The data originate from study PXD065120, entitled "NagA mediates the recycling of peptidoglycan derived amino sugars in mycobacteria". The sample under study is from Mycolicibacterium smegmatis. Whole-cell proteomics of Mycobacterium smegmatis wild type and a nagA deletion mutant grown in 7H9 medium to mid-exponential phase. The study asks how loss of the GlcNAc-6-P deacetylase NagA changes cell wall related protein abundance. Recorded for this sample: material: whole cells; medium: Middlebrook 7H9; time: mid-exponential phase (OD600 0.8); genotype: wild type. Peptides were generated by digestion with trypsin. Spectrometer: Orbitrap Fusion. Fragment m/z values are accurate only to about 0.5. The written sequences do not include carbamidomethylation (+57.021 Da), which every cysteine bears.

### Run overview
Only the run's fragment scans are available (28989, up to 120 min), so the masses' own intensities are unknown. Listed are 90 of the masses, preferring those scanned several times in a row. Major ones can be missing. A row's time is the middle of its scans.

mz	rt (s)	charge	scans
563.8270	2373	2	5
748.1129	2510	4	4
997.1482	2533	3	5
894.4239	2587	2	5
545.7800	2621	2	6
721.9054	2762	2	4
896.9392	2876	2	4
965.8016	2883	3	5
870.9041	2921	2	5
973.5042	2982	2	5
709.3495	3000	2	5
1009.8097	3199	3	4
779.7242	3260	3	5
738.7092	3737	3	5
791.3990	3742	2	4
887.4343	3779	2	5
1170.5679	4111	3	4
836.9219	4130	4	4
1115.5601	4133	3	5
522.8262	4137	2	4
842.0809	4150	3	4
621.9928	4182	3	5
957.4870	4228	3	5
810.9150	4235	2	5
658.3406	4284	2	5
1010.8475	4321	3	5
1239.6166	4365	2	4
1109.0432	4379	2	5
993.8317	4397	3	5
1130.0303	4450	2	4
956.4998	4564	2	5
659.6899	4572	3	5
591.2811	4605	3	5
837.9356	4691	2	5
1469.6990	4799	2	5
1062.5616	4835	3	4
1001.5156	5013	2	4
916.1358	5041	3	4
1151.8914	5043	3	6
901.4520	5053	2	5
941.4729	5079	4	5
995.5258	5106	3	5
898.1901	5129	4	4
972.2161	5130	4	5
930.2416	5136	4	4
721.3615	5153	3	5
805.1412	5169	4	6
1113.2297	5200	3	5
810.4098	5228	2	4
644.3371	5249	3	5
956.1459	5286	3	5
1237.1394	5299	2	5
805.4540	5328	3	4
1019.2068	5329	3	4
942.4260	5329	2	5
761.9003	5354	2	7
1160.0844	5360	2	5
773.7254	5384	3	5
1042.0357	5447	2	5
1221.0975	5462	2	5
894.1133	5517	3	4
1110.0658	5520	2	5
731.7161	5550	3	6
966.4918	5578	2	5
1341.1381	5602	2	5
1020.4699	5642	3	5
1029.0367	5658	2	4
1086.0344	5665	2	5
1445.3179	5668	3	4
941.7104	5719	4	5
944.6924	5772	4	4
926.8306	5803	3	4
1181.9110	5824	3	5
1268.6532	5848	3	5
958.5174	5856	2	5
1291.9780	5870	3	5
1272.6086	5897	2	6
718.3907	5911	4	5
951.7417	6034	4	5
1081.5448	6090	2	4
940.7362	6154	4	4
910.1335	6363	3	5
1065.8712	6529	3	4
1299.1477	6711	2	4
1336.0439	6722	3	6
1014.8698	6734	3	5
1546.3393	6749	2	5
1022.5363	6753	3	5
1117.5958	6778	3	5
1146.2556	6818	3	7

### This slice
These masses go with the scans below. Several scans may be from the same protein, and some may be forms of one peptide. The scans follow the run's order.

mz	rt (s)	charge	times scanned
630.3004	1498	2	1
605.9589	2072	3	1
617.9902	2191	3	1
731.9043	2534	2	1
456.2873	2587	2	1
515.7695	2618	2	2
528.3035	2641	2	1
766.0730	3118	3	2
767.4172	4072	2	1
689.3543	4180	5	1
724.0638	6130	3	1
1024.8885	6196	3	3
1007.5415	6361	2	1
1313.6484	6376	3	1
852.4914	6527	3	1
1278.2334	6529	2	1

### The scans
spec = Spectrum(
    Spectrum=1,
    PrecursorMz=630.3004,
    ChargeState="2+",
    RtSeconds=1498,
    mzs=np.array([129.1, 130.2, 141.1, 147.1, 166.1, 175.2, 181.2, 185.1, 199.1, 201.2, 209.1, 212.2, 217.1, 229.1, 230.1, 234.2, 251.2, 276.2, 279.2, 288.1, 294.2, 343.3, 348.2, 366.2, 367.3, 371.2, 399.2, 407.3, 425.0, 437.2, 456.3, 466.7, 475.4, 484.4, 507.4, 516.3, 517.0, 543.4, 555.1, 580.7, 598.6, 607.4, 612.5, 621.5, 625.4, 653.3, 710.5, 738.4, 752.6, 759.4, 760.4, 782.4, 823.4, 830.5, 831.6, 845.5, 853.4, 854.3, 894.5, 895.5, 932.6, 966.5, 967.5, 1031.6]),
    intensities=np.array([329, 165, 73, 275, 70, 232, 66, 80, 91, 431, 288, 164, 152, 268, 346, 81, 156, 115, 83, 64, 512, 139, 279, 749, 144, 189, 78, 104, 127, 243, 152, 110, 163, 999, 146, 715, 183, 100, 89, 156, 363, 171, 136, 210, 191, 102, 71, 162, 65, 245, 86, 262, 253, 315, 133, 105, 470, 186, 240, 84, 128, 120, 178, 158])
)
Assignment: DIHATDEAIM[+15.9949]K - 0.99
Explained peaks: 129.1 -> y1-H2O | 147.1 -> y1 | 201.2 -> a2 | 229.1 -> b2 | 276.2 -> y2-H2O | 294.2 -> y2 | 348.2 -> b3-H2O | 366.2 -> b3 | 367.3 -> b3+i | 407.3 -> y3 | 437.2 -> b4 | 516.3 -> y9^2 | 607.4 -> y5 | 621.5 -> prec-H2O^2 | 625.4 -> a6 | 653.3 -> b6 | 782.4 -> b7 | 823.4 -> y7 | 853.4 -> b8 | 854.3 -> b8+i | 894.5 -> y8 | 895.5 -> y8+i | 966.5 -> b9 | 1031.6 -> y9

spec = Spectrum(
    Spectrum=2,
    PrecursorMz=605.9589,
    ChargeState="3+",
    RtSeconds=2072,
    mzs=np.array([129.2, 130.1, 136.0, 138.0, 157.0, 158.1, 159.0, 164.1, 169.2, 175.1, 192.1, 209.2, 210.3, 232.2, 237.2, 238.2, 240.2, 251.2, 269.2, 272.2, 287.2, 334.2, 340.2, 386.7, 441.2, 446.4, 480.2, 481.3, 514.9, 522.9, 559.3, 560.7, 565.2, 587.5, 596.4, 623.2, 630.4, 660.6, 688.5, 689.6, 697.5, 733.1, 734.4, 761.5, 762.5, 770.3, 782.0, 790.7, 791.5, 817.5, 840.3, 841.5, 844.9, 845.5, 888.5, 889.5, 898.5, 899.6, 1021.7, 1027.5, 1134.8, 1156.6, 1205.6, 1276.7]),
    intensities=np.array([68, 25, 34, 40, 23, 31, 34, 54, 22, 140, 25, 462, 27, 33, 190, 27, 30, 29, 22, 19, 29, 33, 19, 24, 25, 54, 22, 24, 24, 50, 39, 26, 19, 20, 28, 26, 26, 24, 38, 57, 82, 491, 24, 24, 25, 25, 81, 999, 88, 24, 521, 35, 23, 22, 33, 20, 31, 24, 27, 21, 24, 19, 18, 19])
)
Assignment: HVDAGYERAEEIAAER - 0.99
Explained peaks: 136.0 -> immonium Y | 175.1 -> y1 | 209.2 -> a2 | 237.2 -> b2 | 287.2 -> y2-NH3 | 446.4 -> y4 | 480.2 -> b5 | 522.9 -> y9^2 | 559.3 -> y5 | 587.5 -> y10^2 | 697.5 -> y12^2 | 733.1 -> y13^2 | 790.7 -> y14^2 | 817.5 -> y7 | 840.3 -> y15^2 | 888.5 -> y8 | 889.5 -> y8+i

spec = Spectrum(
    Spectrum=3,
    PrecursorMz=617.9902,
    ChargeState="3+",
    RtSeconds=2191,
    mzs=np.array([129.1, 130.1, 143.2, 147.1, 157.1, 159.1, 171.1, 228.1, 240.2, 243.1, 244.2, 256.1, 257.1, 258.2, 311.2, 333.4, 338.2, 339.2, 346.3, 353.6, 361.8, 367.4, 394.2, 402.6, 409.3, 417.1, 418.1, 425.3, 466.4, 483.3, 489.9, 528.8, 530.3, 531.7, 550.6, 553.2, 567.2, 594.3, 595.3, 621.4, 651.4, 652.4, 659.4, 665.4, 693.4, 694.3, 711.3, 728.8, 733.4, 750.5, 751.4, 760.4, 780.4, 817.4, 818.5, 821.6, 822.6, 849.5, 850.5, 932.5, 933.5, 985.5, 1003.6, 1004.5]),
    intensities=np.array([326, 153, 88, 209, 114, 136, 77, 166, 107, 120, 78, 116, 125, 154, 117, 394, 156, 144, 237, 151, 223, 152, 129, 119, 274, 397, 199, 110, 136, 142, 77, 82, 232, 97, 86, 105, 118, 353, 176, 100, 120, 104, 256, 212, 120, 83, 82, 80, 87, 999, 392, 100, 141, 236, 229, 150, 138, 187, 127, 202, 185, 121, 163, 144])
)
Assignment: SIHAGQVGVADGTELAAQK - 0.99
Explained peaks: 129.1 -> y1-H2O | 147.1 -> y1 | 258.2 -> y2-NH3 | 338.2 -> b3 | 346.3 -> y3 | 409.3 -> b4 | 417.1 -> y4 | 425.3 -> b9^2 | 530.3 -> y5 | 594.3 -> b6 | 595.3 -> b6+i | 659.4 -> y6 | 665.4 -> a7 | 693.4 -> b7 | 733.4 -> b8-NH3 | 750.5 -> b8 | 751.4 -> b8+i | 760.4 -> y7 | 817.4 -> y8 | 849.5 -> b9 | 850.5 -> b9+i | 932.5 -> y9 | 1003.6 -> y10

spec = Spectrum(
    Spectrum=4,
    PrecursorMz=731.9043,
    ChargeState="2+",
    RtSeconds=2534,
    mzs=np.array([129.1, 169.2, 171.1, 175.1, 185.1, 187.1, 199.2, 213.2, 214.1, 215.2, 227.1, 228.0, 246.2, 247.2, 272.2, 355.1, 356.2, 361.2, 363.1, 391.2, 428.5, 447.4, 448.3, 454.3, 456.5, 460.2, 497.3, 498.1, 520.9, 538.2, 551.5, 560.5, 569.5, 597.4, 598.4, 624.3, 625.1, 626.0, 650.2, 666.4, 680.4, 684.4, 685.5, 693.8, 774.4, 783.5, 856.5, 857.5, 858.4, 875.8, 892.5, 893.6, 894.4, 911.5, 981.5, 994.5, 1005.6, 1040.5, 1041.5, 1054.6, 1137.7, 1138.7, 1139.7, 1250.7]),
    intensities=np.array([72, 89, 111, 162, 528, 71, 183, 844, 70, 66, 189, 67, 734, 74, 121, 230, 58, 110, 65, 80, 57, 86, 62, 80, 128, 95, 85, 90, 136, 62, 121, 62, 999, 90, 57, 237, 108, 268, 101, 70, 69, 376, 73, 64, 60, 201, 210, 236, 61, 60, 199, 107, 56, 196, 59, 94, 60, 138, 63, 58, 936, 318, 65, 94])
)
Assignment: VLLPEQVSHVDAR - 0.99
Explained peaks: 175.1 -> y1 | 185.1 -> a2 | 213.2 -> b2 | 246.2 -> y2 | 361.2 -> y3 | 447.4 -> y8-H2O^2 | 456.5 -> y8^2 | 460.2 -> y4 | 520.9 -> y9^2 | 569.5 -> y10^2 | 597.4 -> y5 | 626.0 -> y11^2 | 666.4 -> y6-H2O | 680.4 -> b6 | 684.4 -> y6 | 685.5 -> y6+i | 783.5 -> y7 | 911.5 -> y8 | 1040.5 -> y9 | 1041.5 -> y9+i | 1137.7 -> y10 | 1138.7 -> y10+i | 1250.7 -> y11

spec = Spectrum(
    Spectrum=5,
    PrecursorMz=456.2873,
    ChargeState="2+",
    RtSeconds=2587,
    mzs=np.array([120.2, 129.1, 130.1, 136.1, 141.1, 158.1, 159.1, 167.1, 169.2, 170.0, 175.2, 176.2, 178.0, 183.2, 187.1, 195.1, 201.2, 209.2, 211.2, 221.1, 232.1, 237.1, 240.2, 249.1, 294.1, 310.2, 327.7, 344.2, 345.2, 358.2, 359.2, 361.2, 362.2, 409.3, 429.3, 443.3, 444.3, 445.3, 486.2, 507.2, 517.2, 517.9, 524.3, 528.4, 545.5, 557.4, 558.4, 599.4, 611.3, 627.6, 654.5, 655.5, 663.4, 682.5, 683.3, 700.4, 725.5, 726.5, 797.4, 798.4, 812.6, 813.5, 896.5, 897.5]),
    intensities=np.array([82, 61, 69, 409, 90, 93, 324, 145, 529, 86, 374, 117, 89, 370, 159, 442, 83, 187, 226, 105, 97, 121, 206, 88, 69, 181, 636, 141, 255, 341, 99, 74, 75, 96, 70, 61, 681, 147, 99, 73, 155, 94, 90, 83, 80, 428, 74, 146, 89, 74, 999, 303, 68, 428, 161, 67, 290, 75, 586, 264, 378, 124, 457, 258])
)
Assignment: VSAPIVIGR - 0.99
Explained peaks: 158.1 -> y1-NH3 | 159.1 -> a2 | 169.2 -> b2-H2O | 175.2 -> y1 | 187.1 -> b2 | 232.1 -> y2 | 240.2 -> b3-H2O | 327.7 -> y6^2 | 345.2 -> y3 | 444.3 -> y4 | 445.3 -> y4+i | 557.4 -> y5 | 558.4 -> y5+i | 654.5 -> y6 | 655.5 -> y6+i | 725.5 -> y7 | 726.5 -> y7+i | 812.6 -> y8 | 813.5 -> y8+i

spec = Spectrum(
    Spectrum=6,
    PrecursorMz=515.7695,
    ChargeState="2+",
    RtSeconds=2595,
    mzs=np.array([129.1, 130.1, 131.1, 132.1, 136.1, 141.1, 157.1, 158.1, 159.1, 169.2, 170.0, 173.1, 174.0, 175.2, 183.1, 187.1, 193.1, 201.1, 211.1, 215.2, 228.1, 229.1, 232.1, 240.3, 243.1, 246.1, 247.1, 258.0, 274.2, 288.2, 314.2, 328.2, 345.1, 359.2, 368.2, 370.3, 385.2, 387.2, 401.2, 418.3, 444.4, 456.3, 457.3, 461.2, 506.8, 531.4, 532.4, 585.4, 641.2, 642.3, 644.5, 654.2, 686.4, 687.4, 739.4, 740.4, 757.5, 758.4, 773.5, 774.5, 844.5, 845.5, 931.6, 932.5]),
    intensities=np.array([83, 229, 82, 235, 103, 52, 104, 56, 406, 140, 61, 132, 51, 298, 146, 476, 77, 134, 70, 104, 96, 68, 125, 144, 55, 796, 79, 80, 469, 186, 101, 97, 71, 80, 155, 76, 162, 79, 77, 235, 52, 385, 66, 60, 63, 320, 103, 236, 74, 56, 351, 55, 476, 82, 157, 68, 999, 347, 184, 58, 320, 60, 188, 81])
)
Assignment: SWATEAPLR - 0.99
Explained peaks: 157.1 -> y1-H2O | 159.1 -> immonium W | 175.2 -> y1 | 246.1 -> a2 | 274.2 -> b2 | 288.2 -> y2 | 328.2 -> b3-NH3 | 345.1 -> b3 | 368.2 -> y3-NH3 | 370.3 -> y7-H2O^2 | 385.2 -> y3 | 456.3 -> y4 | 457.3 -> y4+i | 506.8 -> prec-H2O^2 | 585.4 -> y5 | 686.4 -> y6 | 687.4 -> y6+i | 739.4 -> y7-H2O | 757.5 -> y7 | 758.4 -> y7+i

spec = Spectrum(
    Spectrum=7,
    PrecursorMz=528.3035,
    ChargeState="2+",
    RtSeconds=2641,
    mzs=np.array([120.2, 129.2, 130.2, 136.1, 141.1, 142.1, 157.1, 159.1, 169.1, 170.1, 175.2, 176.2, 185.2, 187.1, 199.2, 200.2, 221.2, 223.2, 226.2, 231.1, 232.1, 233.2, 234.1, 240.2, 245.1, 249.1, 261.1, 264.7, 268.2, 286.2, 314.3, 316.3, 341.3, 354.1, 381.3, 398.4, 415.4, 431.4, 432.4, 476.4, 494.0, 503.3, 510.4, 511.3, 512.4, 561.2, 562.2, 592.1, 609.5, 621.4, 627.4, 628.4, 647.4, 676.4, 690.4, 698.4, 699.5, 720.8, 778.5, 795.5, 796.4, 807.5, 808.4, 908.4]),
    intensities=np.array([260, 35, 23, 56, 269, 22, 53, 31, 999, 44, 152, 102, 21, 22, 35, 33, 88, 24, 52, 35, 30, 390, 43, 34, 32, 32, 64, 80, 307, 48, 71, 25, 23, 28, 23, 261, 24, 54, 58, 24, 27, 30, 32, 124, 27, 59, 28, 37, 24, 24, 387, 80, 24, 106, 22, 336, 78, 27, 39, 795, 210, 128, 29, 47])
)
Assignment: LFPAVPQQR - 0.99
Explained peaks: 120.2 -> immonium F | 157.1 -> y1-H2O | 175.2 -> y1 | 233.2 -> a2 | 261.1 -> b2 | 286.2 -> y2-NH3 | 398.4 -> y7^2 | 431.4 -> y3 | 511.3 -> y4-NH3 | 512.4 -> y4-NH3+i | 627.4 -> y5 | 628.4 -> y5+i | 698.4 -> y6 | 699.5 -> y6+i | 778.5 -> y7-NH3 | 795.5 -> y7 | 796.4 -> y7+i

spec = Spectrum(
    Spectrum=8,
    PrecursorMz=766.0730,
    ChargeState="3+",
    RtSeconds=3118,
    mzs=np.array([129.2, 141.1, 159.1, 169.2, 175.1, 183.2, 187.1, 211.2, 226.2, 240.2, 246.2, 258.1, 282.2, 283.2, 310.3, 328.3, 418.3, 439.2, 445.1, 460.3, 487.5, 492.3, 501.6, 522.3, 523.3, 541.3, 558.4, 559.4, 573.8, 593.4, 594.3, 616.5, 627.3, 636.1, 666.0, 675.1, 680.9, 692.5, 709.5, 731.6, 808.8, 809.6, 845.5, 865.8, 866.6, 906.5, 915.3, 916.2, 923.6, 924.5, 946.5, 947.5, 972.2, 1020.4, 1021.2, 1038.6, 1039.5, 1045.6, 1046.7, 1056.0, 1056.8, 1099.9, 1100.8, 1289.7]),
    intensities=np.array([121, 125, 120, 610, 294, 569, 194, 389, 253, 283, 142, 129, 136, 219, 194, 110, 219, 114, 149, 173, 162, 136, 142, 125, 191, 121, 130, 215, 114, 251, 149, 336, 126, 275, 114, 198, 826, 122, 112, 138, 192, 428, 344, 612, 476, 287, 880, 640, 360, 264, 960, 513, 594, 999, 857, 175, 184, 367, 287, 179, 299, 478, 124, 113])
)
Against scan 5, this peptide measures about 1384.64 Da heavier. The peaks in common include scan 5's b2 and y1. Moved by the same mass, divided by the ion's charge: scan 5's y6^2 to 1020.4 (y19^2 here).
Assignment: VSAPIVIGRDHLDSGSVASPYR - 0.99
Explained peaks: 159.1 -> a2 | 175.1 -> y1 | 187.1 -> b2 | 240.2 -> b3-H2O | 258.1 -> b3 | 418.3 -> y3-NH3 | 522.3 -> y4 | 593.4 -> y5 | 636.1 -> y12-H2O^2 | 692.5 -> y6 | 865.8 -> y16^2 | 915.3 -> y17^2 | 923.6 -> y9 | 924.5 -> y9+i | 1020.4 -> y19^2 | 1038.6 -> y10 | 1056.0 -> y20^2

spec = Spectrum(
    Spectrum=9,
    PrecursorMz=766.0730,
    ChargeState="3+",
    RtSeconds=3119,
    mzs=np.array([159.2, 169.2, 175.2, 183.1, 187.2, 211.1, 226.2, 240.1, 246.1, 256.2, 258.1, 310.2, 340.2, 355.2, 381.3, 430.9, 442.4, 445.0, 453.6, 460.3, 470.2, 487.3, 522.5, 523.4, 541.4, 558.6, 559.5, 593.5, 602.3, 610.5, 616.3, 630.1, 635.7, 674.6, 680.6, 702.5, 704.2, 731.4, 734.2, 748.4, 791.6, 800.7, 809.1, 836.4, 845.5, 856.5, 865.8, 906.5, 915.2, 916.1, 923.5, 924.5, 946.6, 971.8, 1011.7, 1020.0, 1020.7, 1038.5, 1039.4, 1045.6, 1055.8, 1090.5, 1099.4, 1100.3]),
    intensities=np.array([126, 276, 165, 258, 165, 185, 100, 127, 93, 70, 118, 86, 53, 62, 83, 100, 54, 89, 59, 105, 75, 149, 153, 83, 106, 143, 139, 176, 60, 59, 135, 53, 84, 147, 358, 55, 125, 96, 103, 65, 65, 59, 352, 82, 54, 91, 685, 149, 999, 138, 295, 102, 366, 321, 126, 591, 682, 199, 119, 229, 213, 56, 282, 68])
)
The same precursor as scan 8 and at about the same time. The peaks in common include that scan's y4, y5, y9, y10, y16^2, y17^2, y19^2 and y20^2.
Assignment: VSAPIVIGRDHLDSGSVASPYR - 0.99
Explained peaks: 159.2 -> a2 | 169.2 -> b2-H2O | 175.2 -> y1 | 187.2 -> b2 | 240.1 -> b3-H2O | 258.1 -> b3 | 355.2 -> b4 | 522.5 -> y4 | 593.5 -> y5 | 610.5 -> y17^3 | 630.1 -> b12^2 | 680.6 -> b7 or y19^3 | 702.5 -> y13^2 | 704.2 -> y20^3 | 809.1 -> y15^2 | 836.4 -> y8 | 856.5 -> y16-H2O^2 | 865.8 -> y16^2 | 915.2 -> y17^2 | 923.5 -> y9 | 924.5 -> y9+i | 971.8 -> y18^2 | 1020.0 -> y19^2 | 1038.5 -> y10 | 1039.4 -> y10+i | 1055.8 -> y20^2 | 1099.4 -> y21^2

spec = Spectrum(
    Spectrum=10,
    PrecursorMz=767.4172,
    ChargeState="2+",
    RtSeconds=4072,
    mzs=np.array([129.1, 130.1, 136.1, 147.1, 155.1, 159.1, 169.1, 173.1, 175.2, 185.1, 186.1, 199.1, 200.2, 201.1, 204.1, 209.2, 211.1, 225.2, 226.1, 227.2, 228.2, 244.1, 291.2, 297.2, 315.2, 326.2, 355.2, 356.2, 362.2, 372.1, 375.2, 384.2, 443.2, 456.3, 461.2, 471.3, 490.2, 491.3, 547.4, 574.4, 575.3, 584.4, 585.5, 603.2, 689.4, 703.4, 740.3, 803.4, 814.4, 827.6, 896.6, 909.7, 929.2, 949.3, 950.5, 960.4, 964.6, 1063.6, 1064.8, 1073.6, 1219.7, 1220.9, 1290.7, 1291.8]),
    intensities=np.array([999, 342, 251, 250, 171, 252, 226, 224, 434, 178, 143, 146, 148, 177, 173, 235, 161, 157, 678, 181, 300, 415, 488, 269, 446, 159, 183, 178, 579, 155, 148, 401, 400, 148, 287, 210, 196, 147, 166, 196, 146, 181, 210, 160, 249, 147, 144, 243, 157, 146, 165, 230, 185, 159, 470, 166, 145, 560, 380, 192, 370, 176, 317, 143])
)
Assignment: DKAGVLFNDLVASGK - 0.99
Explained peaks: 129.1 -> y1-H2O | 147.1 -> y1 | 204.1 -> y2 | 226.1 -> b2-H2O | 244.1 -> b2 | 291.2 -> y3 | 297.2 -> b3-H2O | 315.2 -> b3 | 355.2 -> b4-NH3 | 362.2 -> y4 | 372.1 -> b4 | 443.2 -> a5 or y5-H2O | 461.2 -> y5 | 471.3 -> b5 | 574.4 -> y6 | 584.4 -> b6 | 689.4 -> y7 | 703.4 -> a7 | 803.4 -> y8 | 950.5 -> y9 | 960.4 -> b9 | 1063.6 -> y10 | 1064.8 -> y10+i | 1073.6 -> b10 | 1219.7 -> y12 | 1220.9 -> y12+i | 1290.7 -> y13 | 1291.8 -> y13+i

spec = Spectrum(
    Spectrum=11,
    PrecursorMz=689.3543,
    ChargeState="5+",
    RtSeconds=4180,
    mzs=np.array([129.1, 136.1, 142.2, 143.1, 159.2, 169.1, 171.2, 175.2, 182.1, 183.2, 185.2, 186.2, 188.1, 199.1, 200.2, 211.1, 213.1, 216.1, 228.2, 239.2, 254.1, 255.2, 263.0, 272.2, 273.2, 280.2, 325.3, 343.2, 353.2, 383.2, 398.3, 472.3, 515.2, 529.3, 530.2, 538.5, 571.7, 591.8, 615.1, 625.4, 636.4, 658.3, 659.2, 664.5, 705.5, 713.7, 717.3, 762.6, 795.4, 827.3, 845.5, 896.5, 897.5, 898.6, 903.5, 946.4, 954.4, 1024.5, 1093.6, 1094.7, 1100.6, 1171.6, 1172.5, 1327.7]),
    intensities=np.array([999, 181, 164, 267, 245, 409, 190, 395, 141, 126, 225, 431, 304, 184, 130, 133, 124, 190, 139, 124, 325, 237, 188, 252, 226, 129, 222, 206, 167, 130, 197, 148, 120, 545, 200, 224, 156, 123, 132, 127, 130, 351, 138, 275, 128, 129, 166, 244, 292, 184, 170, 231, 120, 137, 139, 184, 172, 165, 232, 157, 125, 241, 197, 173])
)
Assignment: TLTTLREDETM[+15.9949]LVQSGKPVGVFQTHEWAPR - 0.90
Explained peaks: 159.2 -> immonium W | 175.2 -> y1 | 254.1 -> y2-H2O | 272.2 -> y2 | 325.3 -> y3-H2O | 343.2 -> y3 | 398.3 -> y6^2 | 529.3 -> y4 | 530.2 -> y4+i | 658.3 -> y5 | 659.2 -> y5+i | 664.5 -> y11^2 | 762.6 -> y13^2 | 795.4 -> y6 | 896.5 -> y7 | 897.5 -> y7+i | 898.6 -> y16^2 | 1024.5 -> y8 | 1171.6 -> y9 | 1172.5 -> y9+i | 1327.7 -> y11

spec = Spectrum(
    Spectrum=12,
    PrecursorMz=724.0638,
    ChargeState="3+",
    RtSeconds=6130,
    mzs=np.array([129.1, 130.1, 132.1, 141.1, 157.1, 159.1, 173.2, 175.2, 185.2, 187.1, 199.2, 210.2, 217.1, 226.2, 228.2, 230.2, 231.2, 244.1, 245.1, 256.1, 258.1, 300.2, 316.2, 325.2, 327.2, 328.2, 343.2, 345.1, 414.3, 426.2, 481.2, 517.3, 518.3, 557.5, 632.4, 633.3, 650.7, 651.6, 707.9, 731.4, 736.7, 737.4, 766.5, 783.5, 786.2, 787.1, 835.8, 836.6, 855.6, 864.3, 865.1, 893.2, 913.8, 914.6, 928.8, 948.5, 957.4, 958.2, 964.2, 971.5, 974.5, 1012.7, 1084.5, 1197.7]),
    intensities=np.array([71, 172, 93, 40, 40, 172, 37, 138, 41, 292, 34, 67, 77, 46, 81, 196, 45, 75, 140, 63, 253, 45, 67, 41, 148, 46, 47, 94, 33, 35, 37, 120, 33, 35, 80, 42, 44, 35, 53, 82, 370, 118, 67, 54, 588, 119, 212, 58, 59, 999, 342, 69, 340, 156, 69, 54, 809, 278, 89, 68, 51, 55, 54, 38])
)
Assignment: AWSVGVVGNAAEVFPELLRR - 0.99
Explained peaks: 159.1 -> immonium W | 175.2 -> y1 | 230.2 -> a2 | 258.1 -> b2 | 327.2 -> b3-H2O | 345.1 -> b3 | 557.5 -> y4 | 707.9 -> y12^2 | 736.7 -> y13^2 | 766.5 -> y6-NH3 | 783.5 -> y6 | 786.2 -> y14^2 | 835.8 -> y15^2 | 864.3 -> y16^2 or b17^2 | 913.8 -> y17^2 | 957.4 -> y18^2

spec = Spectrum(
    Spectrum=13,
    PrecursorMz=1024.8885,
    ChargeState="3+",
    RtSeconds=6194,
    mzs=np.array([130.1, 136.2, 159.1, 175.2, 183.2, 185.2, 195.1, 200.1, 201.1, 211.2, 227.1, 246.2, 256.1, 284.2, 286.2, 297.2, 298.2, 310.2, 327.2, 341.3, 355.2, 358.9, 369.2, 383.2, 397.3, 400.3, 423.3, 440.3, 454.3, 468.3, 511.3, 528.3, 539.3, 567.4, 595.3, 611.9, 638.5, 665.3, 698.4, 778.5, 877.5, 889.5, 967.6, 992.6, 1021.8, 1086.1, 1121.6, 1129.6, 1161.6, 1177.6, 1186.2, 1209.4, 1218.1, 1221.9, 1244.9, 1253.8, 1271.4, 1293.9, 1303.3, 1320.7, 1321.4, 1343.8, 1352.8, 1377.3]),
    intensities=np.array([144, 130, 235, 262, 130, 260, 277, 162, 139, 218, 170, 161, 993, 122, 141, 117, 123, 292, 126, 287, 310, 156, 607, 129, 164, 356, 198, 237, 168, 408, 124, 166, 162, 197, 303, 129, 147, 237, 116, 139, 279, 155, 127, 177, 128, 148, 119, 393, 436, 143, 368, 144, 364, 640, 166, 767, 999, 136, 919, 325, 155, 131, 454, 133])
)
Assignment: AALLVVALSERPDLLM[+15.9949]AATEDVLHQPQR - 0.99
Explained peaks: 175.2 -> y1 | 185.2 -> b4^2 | 256.1 -> b3 | 284.2 -> b6^2 | 286.2 -> y2-NH3 | 341.3 -> a4 | 369.2 -> b4 | 383.2 -> y3-NH3 | 400.3 -> y3 | 440.3 -> a5 | 468.3 -> b5 | 511.3 -> y4-NH3 | 528.3 -> y4 | 539.3 -> a6 | 567.4 -> b6 | 611.9 -> y10^2 | 638.5 -> b7 | 665.3 -> y5 | 778.5 -> y6 | 877.5 -> y7 | 967.6 -> b10 | 992.6 -> y8 | 1121.6 -> y9 | 1161.6 -> y20^2 | 1218.1 -> y21^2 | 1253.8 -> y22^2 | 1303.3 -> y23^2 | 1343.8 -> y24-H2O^2 | 1352.8 -> y24^2

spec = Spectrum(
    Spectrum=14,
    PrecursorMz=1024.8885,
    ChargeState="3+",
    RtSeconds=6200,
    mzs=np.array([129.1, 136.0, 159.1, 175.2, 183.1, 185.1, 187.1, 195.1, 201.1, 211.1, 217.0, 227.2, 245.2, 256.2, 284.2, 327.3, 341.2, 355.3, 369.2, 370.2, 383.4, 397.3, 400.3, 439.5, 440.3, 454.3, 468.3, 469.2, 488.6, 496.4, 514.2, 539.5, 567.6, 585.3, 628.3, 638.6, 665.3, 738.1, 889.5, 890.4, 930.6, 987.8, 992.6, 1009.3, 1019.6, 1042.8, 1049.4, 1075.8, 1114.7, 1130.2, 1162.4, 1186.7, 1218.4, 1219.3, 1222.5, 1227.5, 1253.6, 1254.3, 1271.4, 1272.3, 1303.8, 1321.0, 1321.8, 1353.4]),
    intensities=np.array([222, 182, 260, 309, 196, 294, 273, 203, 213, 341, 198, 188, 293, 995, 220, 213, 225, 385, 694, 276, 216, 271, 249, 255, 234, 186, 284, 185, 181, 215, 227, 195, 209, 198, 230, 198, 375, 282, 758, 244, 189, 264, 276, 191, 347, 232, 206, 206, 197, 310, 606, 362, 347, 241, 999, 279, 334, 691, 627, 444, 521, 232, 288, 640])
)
The same precursor as scan 13 and at about the same time. Shared peaks include that scan's b5, b6^2, y1, y3, y5, y8, y21^2 and y22^2.
Assignment: AALLVVALSERPDLLM[+15.9949]AATEDVLHQPQR - 0.90
Explained peaks: 175.2 -> y1 | 256.2 -> b3 | 284.2 -> b6^2 | 341.2 -> a4 | 369.2 -> b4 | 400.3 -> y3 | 439.5 -> y7^2 | 468.3 -> b5 | 665.3 -> y5 | 992.6 -> y8 | 1218.4 -> y21^2 | 1222.5 -> y10 | 1253.6 -> y22^2

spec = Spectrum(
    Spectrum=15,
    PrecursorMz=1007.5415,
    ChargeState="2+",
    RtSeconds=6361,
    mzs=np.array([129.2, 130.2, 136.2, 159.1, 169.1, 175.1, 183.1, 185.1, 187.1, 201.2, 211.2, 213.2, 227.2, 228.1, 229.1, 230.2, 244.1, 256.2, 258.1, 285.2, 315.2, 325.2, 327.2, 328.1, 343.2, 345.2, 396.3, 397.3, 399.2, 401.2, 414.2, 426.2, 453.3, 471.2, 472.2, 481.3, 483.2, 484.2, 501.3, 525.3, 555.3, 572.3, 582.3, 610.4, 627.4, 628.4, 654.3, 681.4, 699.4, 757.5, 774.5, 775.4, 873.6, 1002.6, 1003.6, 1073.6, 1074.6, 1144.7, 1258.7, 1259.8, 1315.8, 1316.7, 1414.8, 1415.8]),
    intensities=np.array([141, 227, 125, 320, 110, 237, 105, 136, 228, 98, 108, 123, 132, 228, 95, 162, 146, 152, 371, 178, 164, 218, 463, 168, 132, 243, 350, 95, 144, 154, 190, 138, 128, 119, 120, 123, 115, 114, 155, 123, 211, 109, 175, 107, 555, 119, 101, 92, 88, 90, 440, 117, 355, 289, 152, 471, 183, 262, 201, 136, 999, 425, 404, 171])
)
Against scan 12, this peptide measures about 156.10 Da lighter. Recurring here: that scan's b2, b3 and y1. Moved by the same mass: scan 12's y4 to 401.2 (y3 here), y6 to 627.4 (y5 here).
Assignment: AWSVGVVGNAAEVFPELLR - 0.99
Explained peaks: 159.1 -> immonium W | 175.1 -> y1 | 230.2 -> a2 | 258.1 -> b2 | 327.2 -> b3-H2O | 345.2 -> b3 | 401.2 -> y3 | 426.2 -> b4-H2O | 483.2 -> b5-H2O | 501.3 -> b5 | 572.3 -> a6 | 582.3 -> b6-H2O | 610.4 -> y5-NH3 | 627.4 -> y5 | 628.4 -> y5+i | 681.4 -> b7-H2O | 699.4 -> b7 | 757.5 -> y14^2 or y6-NH3 | 774.5 -> y6 | 775.4 -> y6+i | 873.6 -> y7 | 1002.6 -> y8 | 1003.6 -> y8+i | 1073.6 -> y9 | 1074.6 -> y9+i | 1144.7 -> y10 | 1258.7 -> y11 | 1259.8 -> y11+i | 1315.8 -> y12 | 1316.7 -> y12+i | 1414.8 -> y13 | 1415.8 -> y13+i

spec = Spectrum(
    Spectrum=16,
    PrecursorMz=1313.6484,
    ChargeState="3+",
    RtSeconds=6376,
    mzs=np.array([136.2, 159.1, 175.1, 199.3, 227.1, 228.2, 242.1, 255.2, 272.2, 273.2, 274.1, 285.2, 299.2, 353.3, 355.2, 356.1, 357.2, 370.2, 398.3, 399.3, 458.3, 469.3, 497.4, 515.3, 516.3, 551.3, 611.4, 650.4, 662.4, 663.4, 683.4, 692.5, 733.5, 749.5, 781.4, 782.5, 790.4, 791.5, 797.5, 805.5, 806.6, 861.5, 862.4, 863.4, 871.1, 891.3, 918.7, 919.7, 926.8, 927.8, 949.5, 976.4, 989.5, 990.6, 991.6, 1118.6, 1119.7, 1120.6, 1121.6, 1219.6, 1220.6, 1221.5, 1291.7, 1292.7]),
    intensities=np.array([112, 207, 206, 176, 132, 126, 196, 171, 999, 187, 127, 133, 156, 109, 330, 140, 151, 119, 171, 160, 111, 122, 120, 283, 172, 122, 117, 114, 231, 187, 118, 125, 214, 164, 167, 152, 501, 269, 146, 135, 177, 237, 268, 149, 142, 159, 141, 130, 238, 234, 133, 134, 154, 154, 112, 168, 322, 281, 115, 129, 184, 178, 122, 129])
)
Assignment: LIQLSSEFEGHPDNAAAAVLGGAVVSWTEQAGAFGGEPR - 0.90
Explained peaks: 159.1 -> immonium W | 175.1 -> y1 | 199.3 -> a2 | 227.1 -> b2 | 255.2 -> y2-NH3 | 272.2 -> y2 | 355.2 -> b3 | 458.3 -> y4 | 515.3 -> y5 | 662.4 -> y6 | 790.4 -> y8 | 791.5 -> y8+i | 861.5 -> y9 | 918.7 -> b8 | 989.5 -> y10 | 1118.6 -> y11 | 1219.6 -> y12

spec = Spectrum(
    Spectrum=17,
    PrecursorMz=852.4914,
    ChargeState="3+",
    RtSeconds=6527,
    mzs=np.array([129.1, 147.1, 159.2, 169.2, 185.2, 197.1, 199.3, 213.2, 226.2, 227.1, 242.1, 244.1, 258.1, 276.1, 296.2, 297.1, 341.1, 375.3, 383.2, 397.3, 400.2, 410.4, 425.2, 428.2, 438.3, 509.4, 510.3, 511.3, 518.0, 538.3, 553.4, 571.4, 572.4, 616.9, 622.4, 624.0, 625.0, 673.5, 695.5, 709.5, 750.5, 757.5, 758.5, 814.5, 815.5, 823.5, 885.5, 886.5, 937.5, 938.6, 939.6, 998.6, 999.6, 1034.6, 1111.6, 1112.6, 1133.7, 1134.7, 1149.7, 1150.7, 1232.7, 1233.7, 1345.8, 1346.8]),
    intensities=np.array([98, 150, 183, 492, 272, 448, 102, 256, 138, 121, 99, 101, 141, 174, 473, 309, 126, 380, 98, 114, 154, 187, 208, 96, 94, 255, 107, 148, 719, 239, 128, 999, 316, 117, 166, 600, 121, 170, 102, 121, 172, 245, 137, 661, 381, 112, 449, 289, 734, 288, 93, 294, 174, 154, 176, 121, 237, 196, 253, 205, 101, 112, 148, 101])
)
Assignment: VLPGAALQGNLDPVVLLAGWPVVEK - 0.99
Explained peaks: 129.1 -> y1-H2O | 147.1 -> y1 | 159.2 -> immonium W | 185.2 -> a2 | 213.2 -> b2 | 276.1 -> y2 | 375.3 -> y3 | 410.4 -> a5 | 438.3 -> b5 | 509.4 -> b6 | 510.3 -> b6+i | 518.0 -> b11^2 | 553.4 -> y5-H2O | 571.4 -> y5 | 572.4 -> y5+i | 622.4 -> b7 | 624.0 -> b13^2 | 673.5 -> b14^2 | 750.5 -> b8 | 757.5 -> y6 | 758.5 -> y6+i | 814.5 -> y7 | 815.5 -> y7+i | 885.5 -> y8 | 886.5 -> y8+i | 998.6 -> y9 | 999.6 -> y9+i | 1034.6 -> b11 | 1111.6 -> y10 | 1112.6 -> y10+i | 1149.7 -> b12 | 1150.7 -> b12+i | 1345.8 -> b14 | 1346.8 -> b14+i

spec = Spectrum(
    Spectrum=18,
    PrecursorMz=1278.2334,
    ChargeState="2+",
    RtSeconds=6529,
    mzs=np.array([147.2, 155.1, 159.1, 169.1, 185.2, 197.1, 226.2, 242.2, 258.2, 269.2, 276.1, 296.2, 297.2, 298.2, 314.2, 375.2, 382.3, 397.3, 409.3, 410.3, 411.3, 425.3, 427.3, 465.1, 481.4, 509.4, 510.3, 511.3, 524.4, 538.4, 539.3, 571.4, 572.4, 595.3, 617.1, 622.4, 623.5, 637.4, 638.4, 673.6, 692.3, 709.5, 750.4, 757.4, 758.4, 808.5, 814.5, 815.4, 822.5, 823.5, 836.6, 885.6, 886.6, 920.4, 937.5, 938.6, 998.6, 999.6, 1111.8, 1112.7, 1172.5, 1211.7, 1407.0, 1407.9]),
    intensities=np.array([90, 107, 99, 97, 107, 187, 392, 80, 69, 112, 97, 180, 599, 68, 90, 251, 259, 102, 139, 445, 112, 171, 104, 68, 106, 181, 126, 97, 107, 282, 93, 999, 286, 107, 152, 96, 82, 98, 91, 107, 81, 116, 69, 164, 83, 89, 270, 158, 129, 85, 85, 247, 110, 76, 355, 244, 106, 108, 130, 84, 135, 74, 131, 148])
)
The same neutral mass as scan 17, in a different charge state and at about the same time. The peaks in common include that scan's y2, y3, y5, y6, y7, y8, y9 and y10.
Assignment: VLPGAALQGNLDPVVLLAGWPVVEK - 0.99
Explained peaks: 147.2 -> y1 | 159.1 -> immonium W | 185.2 -> a2 | 258.2 -> y2-H2O | 276.1 -> y2 | 375.2 -> y3 | 410.3 -> a5 | 481.4 -> a6 | 509.4 -> b6 | 571.4 -> y5 | 572.4 -> y5+i | 622.4 -> b7 | 750.4 -> b8 | 757.4 -> y6 | 758.4 -> y6+i | 814.5 -> y7 | 815.4 -> y7+i | 885.6 -> y8 | 886.6 -> y8+i | 998.6 -> y9 | 1111.8 -> y10 | 1112.7 -> y10+i | 1172.5 -> y23^2 | 1407.0 -> y13

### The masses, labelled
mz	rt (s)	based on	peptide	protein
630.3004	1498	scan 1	DIHATDEAIM[+15.9949]K	hutU
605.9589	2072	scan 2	HVDAGYERAEEIAAER	hutU
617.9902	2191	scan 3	SIHAGQVGVADGTELAAQK	hutU
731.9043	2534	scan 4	VLLPEQVSHVDAR	thrB
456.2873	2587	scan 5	VSAPIVIGR	hutU
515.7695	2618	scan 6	SWATEAPLR	hutU
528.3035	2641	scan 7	LFPAVPQQR	thrB
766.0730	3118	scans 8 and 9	VSAPIVIGRDHLDSGSVASPYR	hutU
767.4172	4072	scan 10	DKAGVLFNDLVASGK	hutU
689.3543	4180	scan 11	TLTTLREDETM[+15.9949]LVQSGKPVGVFQTHEWAPR	hutU
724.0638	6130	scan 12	AWSVGVVGNAAEVFPELLRR	hutU
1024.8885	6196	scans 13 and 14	AALLVVALSERPDLLM[+15.9949]AATEDVLHQPQR	thrB
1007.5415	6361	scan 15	AWSVGVVGNAAEVFPELLR	hutU
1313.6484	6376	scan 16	LIQLSSEFEGHPDNAAAAVLGGAVVSWTEQAGAFGGEPR	thrB
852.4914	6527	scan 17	VLPGAALQGNLDPVVLLAGWPVVEK	hemE
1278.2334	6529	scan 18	VLPGAALQGNLDPVVLLAGWPVVEK	hemE

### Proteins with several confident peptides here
- Scans 1, 2, 3, 5, 6, 8, 9, 10, 11, 12 and 15: 10 peptides of Urocanate hydratase (hutU, A0QRN3). These scans cover residues 19-27, 66-95, 230-249, 366-376, 413-449, 493-511 and 527-542 of its 552 residues.
- Scans 4, 7, 13, 14 and 16: 4 peptides of Homoserine kinase (thrB, A0R219). These scans cover residues 131-169, 183-191, 199-211 and 217-244 of its 317 residues.